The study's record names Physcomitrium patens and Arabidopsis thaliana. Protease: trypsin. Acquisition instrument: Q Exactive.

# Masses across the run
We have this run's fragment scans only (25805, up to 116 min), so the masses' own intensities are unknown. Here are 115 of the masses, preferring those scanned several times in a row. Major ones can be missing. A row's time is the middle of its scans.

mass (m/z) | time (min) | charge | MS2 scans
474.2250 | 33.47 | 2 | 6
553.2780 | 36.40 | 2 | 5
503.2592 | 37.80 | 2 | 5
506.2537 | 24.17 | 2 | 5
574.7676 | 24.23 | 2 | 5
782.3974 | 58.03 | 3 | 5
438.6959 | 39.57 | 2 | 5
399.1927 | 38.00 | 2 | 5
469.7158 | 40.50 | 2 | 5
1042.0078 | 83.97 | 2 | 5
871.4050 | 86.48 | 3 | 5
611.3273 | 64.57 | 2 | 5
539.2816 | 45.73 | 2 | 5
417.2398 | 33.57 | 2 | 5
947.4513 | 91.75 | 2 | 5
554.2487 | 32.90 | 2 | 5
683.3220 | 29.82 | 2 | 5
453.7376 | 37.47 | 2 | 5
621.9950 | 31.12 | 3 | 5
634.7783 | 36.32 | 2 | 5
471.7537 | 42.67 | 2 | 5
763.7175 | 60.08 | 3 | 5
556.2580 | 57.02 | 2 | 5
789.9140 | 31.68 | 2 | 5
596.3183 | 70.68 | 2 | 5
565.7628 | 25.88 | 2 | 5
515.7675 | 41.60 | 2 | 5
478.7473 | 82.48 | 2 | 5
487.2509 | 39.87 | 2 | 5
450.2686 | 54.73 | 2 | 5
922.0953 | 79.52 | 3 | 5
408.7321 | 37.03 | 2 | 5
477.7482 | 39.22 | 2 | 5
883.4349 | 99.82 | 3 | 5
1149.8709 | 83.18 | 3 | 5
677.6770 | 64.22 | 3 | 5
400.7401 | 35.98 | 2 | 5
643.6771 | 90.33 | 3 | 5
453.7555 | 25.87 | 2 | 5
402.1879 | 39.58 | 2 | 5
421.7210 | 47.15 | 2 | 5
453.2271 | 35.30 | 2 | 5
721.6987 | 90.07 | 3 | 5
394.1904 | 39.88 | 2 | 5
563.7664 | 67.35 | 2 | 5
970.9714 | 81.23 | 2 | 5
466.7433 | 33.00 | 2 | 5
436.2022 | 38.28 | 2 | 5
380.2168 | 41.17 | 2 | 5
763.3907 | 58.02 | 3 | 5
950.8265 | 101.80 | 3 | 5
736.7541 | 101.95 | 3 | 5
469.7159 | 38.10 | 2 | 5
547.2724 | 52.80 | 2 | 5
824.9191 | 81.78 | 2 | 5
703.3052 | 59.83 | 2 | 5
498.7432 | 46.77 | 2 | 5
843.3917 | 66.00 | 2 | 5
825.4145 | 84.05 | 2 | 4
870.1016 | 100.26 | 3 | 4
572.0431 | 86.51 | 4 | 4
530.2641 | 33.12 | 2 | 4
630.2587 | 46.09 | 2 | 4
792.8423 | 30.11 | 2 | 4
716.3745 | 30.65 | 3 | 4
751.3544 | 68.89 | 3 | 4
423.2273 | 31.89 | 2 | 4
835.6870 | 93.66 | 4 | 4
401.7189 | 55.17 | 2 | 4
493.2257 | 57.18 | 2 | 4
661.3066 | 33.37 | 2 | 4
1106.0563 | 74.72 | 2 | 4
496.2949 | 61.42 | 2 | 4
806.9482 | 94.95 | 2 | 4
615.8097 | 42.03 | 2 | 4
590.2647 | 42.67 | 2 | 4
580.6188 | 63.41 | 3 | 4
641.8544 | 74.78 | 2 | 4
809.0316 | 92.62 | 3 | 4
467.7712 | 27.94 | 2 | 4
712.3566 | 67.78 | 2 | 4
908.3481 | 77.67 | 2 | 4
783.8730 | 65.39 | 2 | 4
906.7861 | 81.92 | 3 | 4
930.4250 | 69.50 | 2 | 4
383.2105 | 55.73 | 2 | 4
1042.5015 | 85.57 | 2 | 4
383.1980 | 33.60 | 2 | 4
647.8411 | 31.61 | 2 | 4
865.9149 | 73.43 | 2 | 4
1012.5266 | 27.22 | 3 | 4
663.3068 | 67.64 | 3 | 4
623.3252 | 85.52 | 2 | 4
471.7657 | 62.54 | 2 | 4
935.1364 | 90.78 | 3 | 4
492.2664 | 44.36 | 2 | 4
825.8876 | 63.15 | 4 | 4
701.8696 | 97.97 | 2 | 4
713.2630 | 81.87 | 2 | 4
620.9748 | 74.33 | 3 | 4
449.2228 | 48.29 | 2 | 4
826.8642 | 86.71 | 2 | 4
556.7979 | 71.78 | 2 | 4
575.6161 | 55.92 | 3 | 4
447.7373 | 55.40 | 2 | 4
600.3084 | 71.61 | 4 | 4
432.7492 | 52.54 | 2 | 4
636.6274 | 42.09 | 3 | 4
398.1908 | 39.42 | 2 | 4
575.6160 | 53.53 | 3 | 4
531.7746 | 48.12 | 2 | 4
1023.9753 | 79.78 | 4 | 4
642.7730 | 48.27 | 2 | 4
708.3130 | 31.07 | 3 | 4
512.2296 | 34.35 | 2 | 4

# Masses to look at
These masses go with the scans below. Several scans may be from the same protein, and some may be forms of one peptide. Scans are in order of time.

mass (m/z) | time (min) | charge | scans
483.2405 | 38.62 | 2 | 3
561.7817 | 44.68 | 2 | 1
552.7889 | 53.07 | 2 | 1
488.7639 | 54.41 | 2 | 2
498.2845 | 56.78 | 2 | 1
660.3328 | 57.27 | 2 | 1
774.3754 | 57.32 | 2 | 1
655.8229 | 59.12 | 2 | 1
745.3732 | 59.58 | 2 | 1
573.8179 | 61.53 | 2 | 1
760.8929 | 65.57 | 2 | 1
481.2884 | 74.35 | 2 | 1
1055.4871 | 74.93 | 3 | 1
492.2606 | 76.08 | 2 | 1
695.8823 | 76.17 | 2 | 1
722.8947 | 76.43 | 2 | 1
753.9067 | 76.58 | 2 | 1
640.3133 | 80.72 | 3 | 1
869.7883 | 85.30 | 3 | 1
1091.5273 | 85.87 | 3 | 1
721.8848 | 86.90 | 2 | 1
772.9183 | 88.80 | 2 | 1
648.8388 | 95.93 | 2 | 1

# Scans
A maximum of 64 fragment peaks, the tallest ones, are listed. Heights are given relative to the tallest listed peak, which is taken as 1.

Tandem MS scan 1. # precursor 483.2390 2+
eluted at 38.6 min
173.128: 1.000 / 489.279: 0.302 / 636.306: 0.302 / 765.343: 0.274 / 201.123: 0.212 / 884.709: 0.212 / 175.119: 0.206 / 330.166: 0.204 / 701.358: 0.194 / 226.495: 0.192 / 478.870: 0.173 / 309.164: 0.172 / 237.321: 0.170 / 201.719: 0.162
Ion assignments: [(173.128, "a2"), (175.119, "y1"), (201.123, "b2"), (330.166, "b3"), (489.279, "y4"), (636.306, "y5"), (701.358, "y6-CH4SO")]
Proposed peptides:
- SLEM[+15.9949]SVQR | fairly high
- ESLM[+15.9949]SVQR | very low
More than one sequence is compatible with the scan.

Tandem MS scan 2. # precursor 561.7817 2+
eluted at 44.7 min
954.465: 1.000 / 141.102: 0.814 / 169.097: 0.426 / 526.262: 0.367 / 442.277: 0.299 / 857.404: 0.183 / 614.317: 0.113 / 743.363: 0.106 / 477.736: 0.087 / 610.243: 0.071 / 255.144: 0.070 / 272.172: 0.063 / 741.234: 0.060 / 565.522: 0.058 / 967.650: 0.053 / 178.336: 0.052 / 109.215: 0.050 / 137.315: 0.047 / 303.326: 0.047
Ion assignments: [(141.102, "a2"), (169.097, "b2"), (255.144, "y2-NH3"), (272.172, "y2"), (442.277, "y4"), (477.736, "y9(2+)"), (526.262, "y10(2+)"), (610.243, "int PPNEGD"), (743.363, "y7"), (857.404, "y8"), (954.465, "y9")]
Proposed peptides:
- APPNEGDGLPR | high

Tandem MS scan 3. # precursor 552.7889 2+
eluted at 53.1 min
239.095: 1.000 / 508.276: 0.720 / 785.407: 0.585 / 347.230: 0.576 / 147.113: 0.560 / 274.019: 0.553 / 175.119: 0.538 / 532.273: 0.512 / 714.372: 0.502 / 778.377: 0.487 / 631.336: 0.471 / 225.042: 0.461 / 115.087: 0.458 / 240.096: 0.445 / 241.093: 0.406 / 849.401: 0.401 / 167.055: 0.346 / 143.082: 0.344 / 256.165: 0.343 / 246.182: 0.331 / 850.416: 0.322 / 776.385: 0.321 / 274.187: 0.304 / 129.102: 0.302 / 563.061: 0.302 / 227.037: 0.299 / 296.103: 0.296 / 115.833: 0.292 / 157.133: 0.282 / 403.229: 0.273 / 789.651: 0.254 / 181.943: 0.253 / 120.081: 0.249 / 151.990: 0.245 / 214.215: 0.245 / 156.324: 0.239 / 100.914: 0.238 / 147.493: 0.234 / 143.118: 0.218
Ion assignments: [(115.087, "a2"), (143.082, "b2"), (175.119, "y1"), (256.165, "b3"), (274.187, "y2"), (403.229, "y3"), (532.273, "y4"), (631.336, "y5"), (714.372, "y6-CH4SO"), (778.377, "y6"), (849.401, "y7")]
Proposed peptides:
- AALAM[+15.9949]VEEVR | high

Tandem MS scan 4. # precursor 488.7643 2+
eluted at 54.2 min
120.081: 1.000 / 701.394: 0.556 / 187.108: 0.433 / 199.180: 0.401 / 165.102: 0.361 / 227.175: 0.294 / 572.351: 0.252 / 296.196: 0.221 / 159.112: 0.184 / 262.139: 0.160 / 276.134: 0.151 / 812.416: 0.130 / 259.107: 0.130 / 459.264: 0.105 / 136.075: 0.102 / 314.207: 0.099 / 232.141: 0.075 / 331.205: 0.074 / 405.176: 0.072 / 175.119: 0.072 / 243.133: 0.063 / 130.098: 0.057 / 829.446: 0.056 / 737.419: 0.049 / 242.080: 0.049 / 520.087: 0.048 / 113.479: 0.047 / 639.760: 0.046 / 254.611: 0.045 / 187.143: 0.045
Ion assignments: [(120.081, "immonium F"), (175.119, "y1"), (232.141, "y2"), (243.133, "int EL"), (259.107, "b2-NH3"), (276.134, "b2"), (331.205, "y3"), (405.176, "b3"), (459.264, "y4"), (572.351, "y5"), (701.394, "y6"), (812.416, "y7-NH3"), (829.446, "y7")]
Proposed peptides:
- FQELQVGR | high

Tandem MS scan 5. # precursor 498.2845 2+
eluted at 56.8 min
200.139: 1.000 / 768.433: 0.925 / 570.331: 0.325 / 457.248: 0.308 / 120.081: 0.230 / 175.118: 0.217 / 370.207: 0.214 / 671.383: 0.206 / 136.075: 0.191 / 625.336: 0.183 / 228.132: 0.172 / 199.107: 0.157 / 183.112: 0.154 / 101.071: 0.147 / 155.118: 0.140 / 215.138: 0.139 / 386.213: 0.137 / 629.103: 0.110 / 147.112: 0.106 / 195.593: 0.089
Ion assignments: [(175.118, "y1"), (199.107, "int PT"), (200.139, "a2"), (215.138, "int TL"), (228.132, "b2"), (386.213, "y4"), (457.248, "y5"), (570.331, "y6"), (671.383, "y7"), (768.433, "y8")]
Proposed peptides:
- NLPTLAGGPR | high

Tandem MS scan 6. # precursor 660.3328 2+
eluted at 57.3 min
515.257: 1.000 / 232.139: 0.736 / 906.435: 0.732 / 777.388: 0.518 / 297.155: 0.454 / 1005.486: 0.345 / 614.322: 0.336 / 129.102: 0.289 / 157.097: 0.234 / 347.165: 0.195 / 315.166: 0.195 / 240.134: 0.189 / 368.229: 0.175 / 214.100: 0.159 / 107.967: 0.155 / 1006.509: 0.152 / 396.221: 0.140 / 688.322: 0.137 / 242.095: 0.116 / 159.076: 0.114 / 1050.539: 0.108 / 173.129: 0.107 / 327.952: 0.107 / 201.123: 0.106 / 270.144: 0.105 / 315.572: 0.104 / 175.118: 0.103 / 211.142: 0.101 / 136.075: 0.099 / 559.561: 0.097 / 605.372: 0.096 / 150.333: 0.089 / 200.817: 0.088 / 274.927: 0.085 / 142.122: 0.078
Ion assignments: [(129.102, "a2"), (136.075, "immonium Y"), (157.097, "b2"), (159.076, "int GT"), (173.129, "int TV-CO"), (175.118, "y1"), (201.123, "int TV"), (232.139, "y2"), (297.155, "b4-H2O"), (315.166, "b4"), (347.165, "y3"), (396.221, "b5-H2O"), (515.257, "y5"), (614.322, "y6"), (688.322, "b7-H2O"), (777.388, "y7"), (906.435, "y8"), (1005.486, "y9")]
Proposed peptides:
- GVGTVEYVPAN[+0.9840]GR | high

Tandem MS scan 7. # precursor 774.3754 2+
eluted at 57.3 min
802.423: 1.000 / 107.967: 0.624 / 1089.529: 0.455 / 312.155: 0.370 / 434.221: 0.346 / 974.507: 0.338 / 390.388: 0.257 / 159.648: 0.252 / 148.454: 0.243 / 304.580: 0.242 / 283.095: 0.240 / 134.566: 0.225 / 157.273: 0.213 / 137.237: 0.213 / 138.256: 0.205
Ion assignments: [(312.155, "b3-H2O"), (434.221, "y4"), (802.423, "y8"), (974.507, "y10"), (1089.529, "y11")]
Proposed peptides:
- ESIEDTAGPTIESAK | fairly high

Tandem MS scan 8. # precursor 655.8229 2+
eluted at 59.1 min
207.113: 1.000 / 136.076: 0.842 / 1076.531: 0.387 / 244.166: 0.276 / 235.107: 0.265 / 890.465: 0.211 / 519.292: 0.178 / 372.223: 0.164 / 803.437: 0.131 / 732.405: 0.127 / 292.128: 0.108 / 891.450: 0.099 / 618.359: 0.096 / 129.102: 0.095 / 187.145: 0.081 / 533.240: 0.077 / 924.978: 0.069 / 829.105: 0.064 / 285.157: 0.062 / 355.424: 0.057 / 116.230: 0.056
Ion assignments: [(129.102, "y1-H2O"), (136.076, "immonium Y"), (207.113, "a2"), (235.107, "b2"), (244.166, "y2"), (285.157, "int ANV"), (292.128, "b3"), (372.223, "y4"), (519.292, "y5"), (618.359, "y6"), (732.405, "y7"), (803.437, "y8"), (890.465, "y9"), (1076.531, "y11")]
Proposed peptides:
- AYGESANVFGAPK | high

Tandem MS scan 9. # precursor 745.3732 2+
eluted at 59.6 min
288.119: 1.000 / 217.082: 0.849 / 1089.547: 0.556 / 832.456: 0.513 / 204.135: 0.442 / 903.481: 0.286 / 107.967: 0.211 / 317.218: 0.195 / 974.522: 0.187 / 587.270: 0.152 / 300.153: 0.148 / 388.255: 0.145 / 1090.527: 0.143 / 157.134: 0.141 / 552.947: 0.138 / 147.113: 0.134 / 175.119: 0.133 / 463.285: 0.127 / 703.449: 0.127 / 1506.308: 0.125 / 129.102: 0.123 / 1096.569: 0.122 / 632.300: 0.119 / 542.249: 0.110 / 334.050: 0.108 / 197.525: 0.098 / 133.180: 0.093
Ion assignments: [(129.102, "y1-H2O"), (147.113, "y1"), (204.135, "y2"), (217.082, "b2"), (288.119, "b3"), (300.153, "int DAL"), (317.218, "y3"), (388.255, "y4"), (587.270, "b6"), (832.456, "y9"), (903.481, "y10"), (974.522, "y11"), (1089.547, "y12")]
Proposed peptides:
- TDALDAAGNTTAAIGK | fairly high

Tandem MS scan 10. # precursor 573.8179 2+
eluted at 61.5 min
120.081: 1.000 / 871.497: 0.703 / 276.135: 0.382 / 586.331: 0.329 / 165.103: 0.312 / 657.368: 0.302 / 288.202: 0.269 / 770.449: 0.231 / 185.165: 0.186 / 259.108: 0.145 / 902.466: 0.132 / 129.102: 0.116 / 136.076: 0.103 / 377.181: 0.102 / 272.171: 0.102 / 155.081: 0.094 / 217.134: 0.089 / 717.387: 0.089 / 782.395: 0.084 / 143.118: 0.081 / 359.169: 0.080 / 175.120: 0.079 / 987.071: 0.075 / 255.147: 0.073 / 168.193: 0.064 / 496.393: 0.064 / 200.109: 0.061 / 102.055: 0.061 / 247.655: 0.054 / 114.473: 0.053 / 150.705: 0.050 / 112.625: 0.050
Ion assignments: [(120.081, "immonium F"), (175.120, "y1"), (255.147, "y2-NH3"), (259.108, "b2-NH3"), (272.171, "y2"), (276.135, "b2"), (359.169, "b3-H2O"), (377.181, "b3"), (586.331, "y6"), (657.368, "y7"), (770.449, "y8"), (871.497, "y9")]
Proposed peptides:
- FQTLAGSGIPR | high

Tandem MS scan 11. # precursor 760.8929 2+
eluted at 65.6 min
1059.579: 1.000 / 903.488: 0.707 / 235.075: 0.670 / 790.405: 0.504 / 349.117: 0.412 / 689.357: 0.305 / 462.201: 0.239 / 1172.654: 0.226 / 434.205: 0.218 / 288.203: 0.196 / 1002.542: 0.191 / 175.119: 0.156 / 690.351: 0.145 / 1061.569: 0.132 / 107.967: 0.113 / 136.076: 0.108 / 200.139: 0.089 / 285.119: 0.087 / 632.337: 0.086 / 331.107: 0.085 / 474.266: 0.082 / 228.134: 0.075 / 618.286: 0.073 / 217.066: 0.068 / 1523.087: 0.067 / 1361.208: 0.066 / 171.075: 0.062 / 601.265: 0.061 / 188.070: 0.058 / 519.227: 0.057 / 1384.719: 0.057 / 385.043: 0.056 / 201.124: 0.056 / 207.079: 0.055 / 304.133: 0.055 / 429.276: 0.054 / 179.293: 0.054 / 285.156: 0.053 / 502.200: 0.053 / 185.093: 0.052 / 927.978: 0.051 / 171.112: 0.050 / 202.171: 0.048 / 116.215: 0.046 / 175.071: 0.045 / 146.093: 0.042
Ion assignments: [(171.075, "b2-CH4SO"), (171.112, "int IG"), (175.119, "y1"), (200.139, "int NI-CO"), (207.079, "a2"), (217.066, "b2-H2O"), (228.134, "int NI"), (235.075, "b2"), (285.119, "b3-CH4SO"), (285.156, "int NIG"), (288.203, "y2"), (331.107, "b3-H2O"), (349.117, "b3"), (434.205, "a4"), (462.201, "b4"), (474.266, "y4"), (502.200, "b5-NH3"), (519.227, "b5"), (601.265, "b6-NH3"), (618.286, "b6"), (632.337, "y6"), (689.357, "y7"), (790.405, "y8"), (903.488, "y9"), (1059.579, "y11"), (1172.654, "y12")]
Proposed peptides:
- M[+15.9949]SNIGVLTGSAGEIR | high

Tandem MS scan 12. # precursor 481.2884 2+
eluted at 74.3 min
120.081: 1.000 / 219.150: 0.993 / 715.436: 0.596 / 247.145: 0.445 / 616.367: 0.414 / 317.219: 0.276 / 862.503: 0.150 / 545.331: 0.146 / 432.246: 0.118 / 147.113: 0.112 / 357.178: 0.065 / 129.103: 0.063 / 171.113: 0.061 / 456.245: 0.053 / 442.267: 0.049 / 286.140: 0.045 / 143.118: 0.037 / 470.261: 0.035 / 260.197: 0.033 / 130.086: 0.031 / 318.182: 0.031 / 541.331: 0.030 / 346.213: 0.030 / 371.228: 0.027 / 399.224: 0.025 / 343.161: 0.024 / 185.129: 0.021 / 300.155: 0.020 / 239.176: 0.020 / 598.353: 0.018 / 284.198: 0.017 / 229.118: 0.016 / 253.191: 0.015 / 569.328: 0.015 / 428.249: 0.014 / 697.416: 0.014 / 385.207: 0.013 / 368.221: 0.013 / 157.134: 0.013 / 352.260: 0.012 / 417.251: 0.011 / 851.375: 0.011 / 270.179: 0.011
Ion assignments: [(120.081, "immonium F"), (129.103, "y1-H2O"), (130.086, "y1-NH3"), (143.118, "int VA-CO"), (147.113, "y1"), (157.134, "int AL-CO"), (171.113, "int VA"), (185.129, "int AL"), (219.150, "a2"), (229.118, "int LD"), (247.145, "b2"), (260.197, "y2"), (284.198, "int VAL"), (286.140, "int LDG"), (300.155, "int ALD"), (317.219, "y3"), (318.182, "int FVA"), (346.213, "b3"), (357.178, "int ALDG"), (399.224, "int VALD"), (417.251, "b4"), (432.246, "y4"), (545.331, "y5"), (598.353, "y6-H2O"), (616.367, "y6"), (715.436, "y7"), (862.503, "y8")]
Proposed peptides:
- VFVALDGLK | high

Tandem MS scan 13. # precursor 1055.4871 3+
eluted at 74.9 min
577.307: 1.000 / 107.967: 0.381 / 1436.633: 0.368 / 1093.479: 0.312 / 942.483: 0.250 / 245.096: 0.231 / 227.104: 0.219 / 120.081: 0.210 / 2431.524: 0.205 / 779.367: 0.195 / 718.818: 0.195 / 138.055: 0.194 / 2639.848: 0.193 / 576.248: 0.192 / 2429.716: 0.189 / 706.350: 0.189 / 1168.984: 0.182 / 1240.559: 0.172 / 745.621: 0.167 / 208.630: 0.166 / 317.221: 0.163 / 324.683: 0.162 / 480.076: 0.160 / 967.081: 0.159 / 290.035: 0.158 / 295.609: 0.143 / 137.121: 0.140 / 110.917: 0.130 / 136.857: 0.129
Ion assignments: [(120.081, "immonium F"), (577.307, "y5"), (706.350, "y6"), (718.818, "y13(2+)"), (942.483, "b9"), (1093.479, "y10"), (1436.633, "y13")]
Proposed peptides:
- GLLTSDQNLQSDPETQPM[+15.9949]VSDNAEPGTFR at M+1 | low

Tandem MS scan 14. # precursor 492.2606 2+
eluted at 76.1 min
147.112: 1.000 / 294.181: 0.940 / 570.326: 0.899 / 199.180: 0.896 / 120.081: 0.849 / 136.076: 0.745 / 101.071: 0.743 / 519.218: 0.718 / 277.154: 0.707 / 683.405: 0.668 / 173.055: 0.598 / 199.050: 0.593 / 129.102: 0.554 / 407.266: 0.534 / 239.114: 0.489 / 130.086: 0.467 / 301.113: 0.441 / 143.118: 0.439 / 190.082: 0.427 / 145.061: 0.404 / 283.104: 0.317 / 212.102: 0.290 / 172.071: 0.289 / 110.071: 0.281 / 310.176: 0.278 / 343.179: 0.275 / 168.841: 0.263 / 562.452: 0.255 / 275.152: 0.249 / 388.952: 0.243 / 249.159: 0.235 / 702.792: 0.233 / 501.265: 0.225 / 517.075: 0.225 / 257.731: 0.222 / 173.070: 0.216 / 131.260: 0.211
Ion assignments: [(101.071, "immonium Q"), (120.081, "immonium F"), (129.102, "y1-H2O"), (130.086, "y1-NH3"), (136.076, "immonium Y"), (145.061, "a2"), (147.112, "y1"), (173.055, "b2"), (277.154, "y2-NH3"), (283.104, "b3-H2O"), (294.181, "y2"), (301.113, "b3"), (407.266, "y3"), (570.326, "y4"), (683.405, "y5")]
Proposed peptides:
- DGQLYLFK | high

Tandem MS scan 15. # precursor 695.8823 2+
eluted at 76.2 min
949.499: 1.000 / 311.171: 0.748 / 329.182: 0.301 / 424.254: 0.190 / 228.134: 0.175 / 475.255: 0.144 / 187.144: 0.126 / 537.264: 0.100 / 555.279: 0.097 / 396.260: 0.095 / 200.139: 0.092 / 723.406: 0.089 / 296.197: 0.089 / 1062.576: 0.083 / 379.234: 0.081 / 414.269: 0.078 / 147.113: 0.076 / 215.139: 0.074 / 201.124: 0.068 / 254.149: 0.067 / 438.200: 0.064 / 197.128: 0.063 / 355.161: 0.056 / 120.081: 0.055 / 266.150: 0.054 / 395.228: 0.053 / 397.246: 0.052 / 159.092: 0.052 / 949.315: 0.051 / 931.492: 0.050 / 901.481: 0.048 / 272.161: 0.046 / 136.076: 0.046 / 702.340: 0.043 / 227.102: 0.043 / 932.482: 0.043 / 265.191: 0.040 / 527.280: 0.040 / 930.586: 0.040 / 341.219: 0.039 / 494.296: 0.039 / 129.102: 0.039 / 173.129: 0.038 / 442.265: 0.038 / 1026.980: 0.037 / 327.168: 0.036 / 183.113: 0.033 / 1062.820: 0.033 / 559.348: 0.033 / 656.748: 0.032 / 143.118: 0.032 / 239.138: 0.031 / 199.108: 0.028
Ion assignments: [(120.081, "immonium F"), (129.102, "y1-H2O"), (147.113, "y1"), (173.129, "int TV-CO"), (183.113, "int TV-H2O"), (187.144, "int IT-CO"), (197.128, "int IT-H2O"), (199.108, "int PE-CO"), (200.139, "a3"), (201.124, "int TV"), (215.139, "int IT"), (227.102, "int PE"), (228.134, "b3"), (254.149, "int GIT-H2O"), (272.161, "int GIT"), (311.171, "b4-H2O"), (329.182, "b4"), (355.161, "int PEGA"), (395.228, "y3"), (414.269, "a5"), (424.254, "b5-H2O"), (442.265, "b5"), (475.255, "y9(2+)"), (494.296, "y4"), (555.279, "int PEGATV"), (723.406, "y7"), (931.492, "y9-H2O"), (949.499, "y9"), (1062.576, "y10")]
Proposed peptides:
- GGITIPEGATVFTK | high

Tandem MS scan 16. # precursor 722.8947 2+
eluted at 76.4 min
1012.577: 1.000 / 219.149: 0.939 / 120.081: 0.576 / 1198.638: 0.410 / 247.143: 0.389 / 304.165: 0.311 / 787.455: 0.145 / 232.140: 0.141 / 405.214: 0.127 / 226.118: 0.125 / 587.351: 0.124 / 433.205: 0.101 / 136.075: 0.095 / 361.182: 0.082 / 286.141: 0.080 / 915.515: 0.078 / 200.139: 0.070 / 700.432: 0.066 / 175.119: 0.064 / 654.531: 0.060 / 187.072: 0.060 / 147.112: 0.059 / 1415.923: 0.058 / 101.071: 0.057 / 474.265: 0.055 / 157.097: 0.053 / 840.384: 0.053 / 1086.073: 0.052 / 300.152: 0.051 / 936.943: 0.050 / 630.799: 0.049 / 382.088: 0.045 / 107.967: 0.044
Ion assignments: [(101.071, "immonium Q"), (120.081, "immonium F"), (157.097, "int VG"), (175.119, "y1"), (187.072, "int GE"), (219.149, "a2"), (226.118, "int PQ"), (232.140, "y2"), (247.143, "b2"), (286.141, "int VGE"), (300.152, "int IEG"), (304.165, "b3"), (361.182, "y3"), (405.214, "a4"), (433.205, "b4"), (474.265, "y4"), (587.351, "y5"), (700.432, "y6"), (787.455, "y7"), (915.515, "y8"), (1012.577, "y9"), (1198.638, "y11")]
Proposed peptides:
- FVGEPQSLLIEGR | high

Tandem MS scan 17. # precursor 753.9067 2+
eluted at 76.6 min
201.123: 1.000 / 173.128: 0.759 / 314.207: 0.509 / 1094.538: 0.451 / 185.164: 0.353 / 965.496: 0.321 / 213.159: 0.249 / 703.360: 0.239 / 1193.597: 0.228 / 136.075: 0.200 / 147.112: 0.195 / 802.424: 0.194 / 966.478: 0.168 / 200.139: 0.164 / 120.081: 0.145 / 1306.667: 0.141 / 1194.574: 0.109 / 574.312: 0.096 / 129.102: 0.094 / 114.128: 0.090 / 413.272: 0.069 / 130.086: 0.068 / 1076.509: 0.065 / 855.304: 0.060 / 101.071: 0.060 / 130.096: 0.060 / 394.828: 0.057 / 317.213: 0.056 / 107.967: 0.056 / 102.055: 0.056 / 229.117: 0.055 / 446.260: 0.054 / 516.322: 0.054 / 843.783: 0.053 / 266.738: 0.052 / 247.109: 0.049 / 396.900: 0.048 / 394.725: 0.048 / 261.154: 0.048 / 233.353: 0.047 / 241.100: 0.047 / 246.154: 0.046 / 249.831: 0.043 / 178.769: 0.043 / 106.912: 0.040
Ion assignments: [(101.071, "immonium Q"), (102.055, "immonium E"), (129.102, "y1-H2O"), (130.086, "y1-NH3"), (136.075, "immonium Y"), (147.112, "y1"), (173.128, "a2"), (185.164, "int VL-CO"), (201.123, "b2"), (213.159, "int VL"), (229.117, "int VE"), (314.207, "b3"), (317.213, "y3"), (413.272, "b4"), (446.260, "y4"), (574.312, "y5"), (703.360, "y6"), (802.424, "y7"), (965.496, "y8"), (1076.509, "y9-H2O"), (1094.538, "y9"), (1193.597, "y10"), (1306.667, "y11")]
Proposed peptides:
- TVLVEYVEQEGIK | high

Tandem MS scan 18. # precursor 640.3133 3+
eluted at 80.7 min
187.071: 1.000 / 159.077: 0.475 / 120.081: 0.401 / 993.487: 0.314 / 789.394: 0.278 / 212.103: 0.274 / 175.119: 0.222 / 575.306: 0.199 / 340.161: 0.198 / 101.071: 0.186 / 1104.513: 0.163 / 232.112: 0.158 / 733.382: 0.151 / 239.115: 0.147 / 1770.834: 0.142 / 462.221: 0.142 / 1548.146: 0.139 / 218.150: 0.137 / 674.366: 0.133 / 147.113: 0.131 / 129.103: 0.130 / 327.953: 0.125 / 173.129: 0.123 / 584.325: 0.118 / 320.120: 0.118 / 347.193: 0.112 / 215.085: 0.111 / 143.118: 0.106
Ion assignments: [(101.071, "immonium Q"), (120.081, "immonium F"), (129.103, "y1-H2O"), (147.113, "y1"), (159.077, "a2"), (187.071, "b2"), (212.103, "int PN"), (218.150, "y2"), (340.161, "int PNQ"), (347.193, "y3"), (462.221, "y4"), (575.306, "y5"), (674.366, "y6"), (789.394, "y7"), (993.487, "y9"), (1104.513, "y10-NH3")]
Proposed peptides:
- DAAPNQSLQGFDVIDEAK at M+1 | high

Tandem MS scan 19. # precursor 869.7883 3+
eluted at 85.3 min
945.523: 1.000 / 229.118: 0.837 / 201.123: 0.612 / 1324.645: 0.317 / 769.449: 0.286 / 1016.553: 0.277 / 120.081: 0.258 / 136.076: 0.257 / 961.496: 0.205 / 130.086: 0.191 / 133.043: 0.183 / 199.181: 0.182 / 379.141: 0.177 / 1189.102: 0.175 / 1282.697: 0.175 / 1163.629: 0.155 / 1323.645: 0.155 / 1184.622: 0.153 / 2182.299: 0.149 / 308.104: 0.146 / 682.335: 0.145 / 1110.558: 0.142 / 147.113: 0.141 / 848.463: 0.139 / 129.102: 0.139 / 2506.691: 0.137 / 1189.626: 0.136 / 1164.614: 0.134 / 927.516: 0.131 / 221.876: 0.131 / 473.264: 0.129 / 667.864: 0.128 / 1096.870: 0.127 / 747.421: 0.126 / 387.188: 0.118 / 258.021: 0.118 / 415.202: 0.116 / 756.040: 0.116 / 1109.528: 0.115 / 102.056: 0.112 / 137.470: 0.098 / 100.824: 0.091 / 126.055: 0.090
Ion assignments: [(102.056, "immonium E"), (120.081, "immonium F"), (129.102, "y1-H2O"), (130.086, "y1-NH3"), (133.043, "immonium C(cam)"), (147.113, "y1"), (201.123, "a2"), (229.118, "b2"), (308.104, "int C[+57.0215]F"), (379.141, "int C[+57.0215]FA"), (387.188, "b4"), (415.202, "int PGM[+15.9949]L"), (473.264, "y9(2+)"), (747.421, "y7"), (769.449, "b7"), (848.463, "y8"), (927.516, "y9-H2O"), (945.523, "y9"), (1016.553, "y10"), (1163.629, "y11"), (1282.697, "b12"), (1323.645, "y12"), (1324.645, "y12 iso1")]
Proposed peptides:
- VETGIIRPGM[+15.9949]LVC[+57.0215]FAPTGLTTEVK at M+2 | low
- VETGIIRP[+15.9949]GMLVC[+57.0215]FAPTGLTTEVK at M+2 | very low
These differ only in where the modification sits.

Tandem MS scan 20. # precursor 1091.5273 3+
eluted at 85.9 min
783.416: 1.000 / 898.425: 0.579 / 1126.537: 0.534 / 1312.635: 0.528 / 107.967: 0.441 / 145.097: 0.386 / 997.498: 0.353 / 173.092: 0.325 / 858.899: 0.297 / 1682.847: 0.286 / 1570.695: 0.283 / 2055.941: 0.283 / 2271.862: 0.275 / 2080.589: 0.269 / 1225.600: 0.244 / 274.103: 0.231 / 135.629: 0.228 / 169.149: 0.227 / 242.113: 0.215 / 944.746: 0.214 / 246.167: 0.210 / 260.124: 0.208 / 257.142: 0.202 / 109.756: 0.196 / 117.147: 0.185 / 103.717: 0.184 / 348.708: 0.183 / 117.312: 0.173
Ion assignments: [(145.097, "a2"), (173.092, "b2"), (242.113, "b3-H2O"), (260.124, "b3"), (783.416, "y6"), (898.425, "y7"), (997.498, "y8"), (1126.537, "y9"), (1225.600, "y10"), (1312.635, "y11"), (1682.847, "y15")]
Proposed peptides:
- TASEGGFQNN[+0.9840]AVATAAVLDAASVEVN[+0.9840]GRPYYK | very low
- TASEGGFQN[+0.9840]NAVATAAVLDAASVEVN[+0.9840]GRPYYK | very low
- TASEGGFQNNAVATAAVLDAASVEVN[+0.9840]GRPYYK at M+1 | very low
- TASEGGFQ[+0.9840]NNAVATAAVLDAASVEVN[+0.9840]GRPYYK | very low

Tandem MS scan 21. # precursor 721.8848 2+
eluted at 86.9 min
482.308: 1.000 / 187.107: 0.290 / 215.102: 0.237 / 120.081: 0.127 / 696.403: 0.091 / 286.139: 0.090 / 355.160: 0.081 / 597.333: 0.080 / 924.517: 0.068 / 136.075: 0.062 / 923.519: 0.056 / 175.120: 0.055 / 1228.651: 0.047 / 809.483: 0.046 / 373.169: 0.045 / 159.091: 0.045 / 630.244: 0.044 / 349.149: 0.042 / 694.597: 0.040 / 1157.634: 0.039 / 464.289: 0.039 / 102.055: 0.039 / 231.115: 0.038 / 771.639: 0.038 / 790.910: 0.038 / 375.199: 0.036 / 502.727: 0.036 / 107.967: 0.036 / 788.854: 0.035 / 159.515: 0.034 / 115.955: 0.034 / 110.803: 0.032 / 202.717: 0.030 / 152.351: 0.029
Ion assignments: [(120.081, "immonium F"), (175.120, "y1"), (187.107, "a2"), (215.102, "b2"), (286.139, "b3"), (349.149, "int SFN"), (355.160, "b4-H2O"), (373.169, "b4"), (375.199, "int FNL"), (482.308, "y4"), (597.333, "y5"), (696.403, "y6"), (809.483, "y7"), (923.519, "y8"), (1157.634, "y10"), (1228.651, "y11")]
Proposed peptides:
- DVASFNLVDPPLR | high

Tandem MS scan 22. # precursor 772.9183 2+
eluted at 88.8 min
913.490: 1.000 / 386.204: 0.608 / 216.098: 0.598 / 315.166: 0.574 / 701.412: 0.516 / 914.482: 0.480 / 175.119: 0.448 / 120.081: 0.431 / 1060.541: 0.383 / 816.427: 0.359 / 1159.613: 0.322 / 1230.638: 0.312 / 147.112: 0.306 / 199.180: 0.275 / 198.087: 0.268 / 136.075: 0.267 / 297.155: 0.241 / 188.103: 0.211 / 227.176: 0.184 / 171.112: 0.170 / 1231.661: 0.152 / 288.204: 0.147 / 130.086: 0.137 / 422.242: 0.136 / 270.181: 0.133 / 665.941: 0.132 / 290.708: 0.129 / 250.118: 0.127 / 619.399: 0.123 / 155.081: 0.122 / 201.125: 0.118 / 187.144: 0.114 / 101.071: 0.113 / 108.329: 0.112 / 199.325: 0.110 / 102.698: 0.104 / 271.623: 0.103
Ion assignments: [(120.081, "immonium F"), (171.112, "int VA"), (175.119, "y1"), (188.103, "a2"), (198.087, "b2-H2O"), (201.125, "int TV"), (216.098, "b2"), (270.181, "int VAV"), (288.204, "y2"), (297.155, "b3-H2O"), (315.166, "b3"), (386.204, "b4"), (701.412, "y6"), (816.427, "y7"), (913.490, "y8"), (1159.613, "y10")]
Proposed peptides:
- NTVAVFPN[+0.9840]GWVAIR | high

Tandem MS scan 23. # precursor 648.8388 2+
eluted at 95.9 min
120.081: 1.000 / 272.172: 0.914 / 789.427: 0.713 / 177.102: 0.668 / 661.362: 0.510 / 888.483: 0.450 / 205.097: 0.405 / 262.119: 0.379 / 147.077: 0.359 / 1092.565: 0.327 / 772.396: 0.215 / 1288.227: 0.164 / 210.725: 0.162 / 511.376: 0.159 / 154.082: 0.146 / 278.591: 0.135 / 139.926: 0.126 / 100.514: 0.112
Ion assignments: [(120.081, "immonium F"), (177.102, "a2"), (205.097, "b2"), (262.119, "b3"), (272.172, "y2"), (661.362, "y5"), (772.396, "y6-NH3"), (789.427, "y6"), (888.483, "y7"), (1092.565, "y9")]
Proposed peptides:
- GFGFVQFLEPR | high

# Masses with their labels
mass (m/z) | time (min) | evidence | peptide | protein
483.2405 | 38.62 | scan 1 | SLEM[+15.9949]SVQR | Uncharacterized protein (A9T2Y3)
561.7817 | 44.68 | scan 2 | APPNEGDGLPR | LHC-related protein (A0A7I4A6J8)
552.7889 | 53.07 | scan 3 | AALAM[+15.9949]VEEVR | H(+)-exporting diphosphatase (A0A2K1L6L0)
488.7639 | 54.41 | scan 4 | FQELQVGR | LHC-related protein (A0A7I4A6J8)
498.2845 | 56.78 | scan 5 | NLPTLAGGPR | Galactose oxidase-like Early set domain-containing protein (A9S9F5)
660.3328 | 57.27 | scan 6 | GVGTVEYVPAN[+0.9840]GR | Galactose oxidase-like Early set domain-containing protein (A9S6X9)
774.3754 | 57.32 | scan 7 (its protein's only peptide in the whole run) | ESIEDTAGPTIESAK | Large ribosomal subunit protein uL18c (A0A2K1JTI0) (rests on one peptide)
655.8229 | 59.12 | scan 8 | AYGESANVFGAPK | 23 kDa subunit of oxygen evolving system of photosystem II (A0A2K1JUF3)
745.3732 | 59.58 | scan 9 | TDALDAAGNTTAAIGK | H(+)-exporting diphosphatase (A0A2K1L6L0)
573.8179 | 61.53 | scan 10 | FQTLAGSGIPR | Galactose oxidase-like Early set domain-containing protein (A9S9F5)
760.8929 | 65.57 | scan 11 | M[+15.9949]SNIGVLTGSAGEIR | Peroxidase (A0A2K1IYM6)
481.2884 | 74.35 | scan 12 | VFVALDGLK | 30S ribosomal protein S20, chloroplastic (A0A2K1IH53)
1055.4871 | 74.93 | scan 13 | GLLTSDQNLQSDPETQPM[+15.9949]VSDNAEPGTFR at M+1 (uncertain) | Peroxidase (A0A2K1IYM6), if the peptide is right
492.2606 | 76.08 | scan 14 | DGQLYLFK | a variant or close relative of 23 kDa subunit of oxygen evolving system of photosystem II (A0A2K1JUF3)
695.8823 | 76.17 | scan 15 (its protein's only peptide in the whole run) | GGITIPEGATVFTK | Germin-like protein (A0A7I3ZHZ8) (rests on one peptide)
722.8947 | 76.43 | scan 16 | FVGEPQSLLIEGR | L-ascorbate oxidase (A0A2K1KTP9)
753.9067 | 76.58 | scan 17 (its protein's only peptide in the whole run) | TVLVEYVEQEGIK | peptidylprolyl isomerase (A0A2K1JIJ9) (rests on one peptide)
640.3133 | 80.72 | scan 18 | DAAPNQSLQGFDVIDEAK at M+1 | Peroxidase (A0A2K1IYM6)
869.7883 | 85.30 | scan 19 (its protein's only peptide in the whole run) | VETGIIRPGM[+15.9949]LVC[+57.0215]FAPTGLTTEVK at M+2 (site uncertain) | Elongation factor 1-alpha (A9SA04) (rests on one peptide)
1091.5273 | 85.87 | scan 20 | TASEGGFQNN[+0.9840]AVATAAVLDAASVEVN[+0.9840]GRPYYK (modification uncertain) | 23 kDa subunit of oxygen evolving system of photosystem II (A0A2K1JUF3)
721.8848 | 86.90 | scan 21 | DVASFNLVDPPLR | L-ascorbate oxidase (A0A2K1KTP9)
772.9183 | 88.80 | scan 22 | NTVAVFPN[+0.9840]GWVAIR | L-ascorbate oxidase (A0A2K1KTP9)
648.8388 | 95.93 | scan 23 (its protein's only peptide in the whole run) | GFGFVQFLEPR | SCL42 (rests on one peptide)

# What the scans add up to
- Scans 2 and 4: 2 peptides of LHC-related protein (LOC112288898, A0A7I4A6J8). These scans cover residues 106-113 and 176-186 of its 232 residues.
- Scans 3 and 9: 2 peptides of H(+)-exporting diphosphatase (PHYPA_000092, A0A2K1L6L0). These scans cover residues 515-530 and 589-598 of its 741 residues.
- Scans 5 and 10: 2 peptides of Galactose oxidase-like Early set domain-containing protein (LOC112287745, A9S9F5). These scans cover residues 248-257 and 375-385 of its 537 residues.
- Scans 8, 14 and 20: 3 peptides of 23 kDa subunit of oxygen evolving system of photosystem II (LOC112288622, A0A2K1JUF3) or of its close relatives.
- Scans 11 and 18: 2 peptides of Peroxidase (LOC112295827, A0A2K1IYM6). These scans cover residues 94-111 and 302-316 of its 323 residues. Scan 13 may belong here too.
- Scans 16, 21 and 22: 3 peptides of L-ascorbate oxidase (LOC112280552, A0A2K1KTP9). These scans cover residues 189-201 and 502-528 of its 579 residues.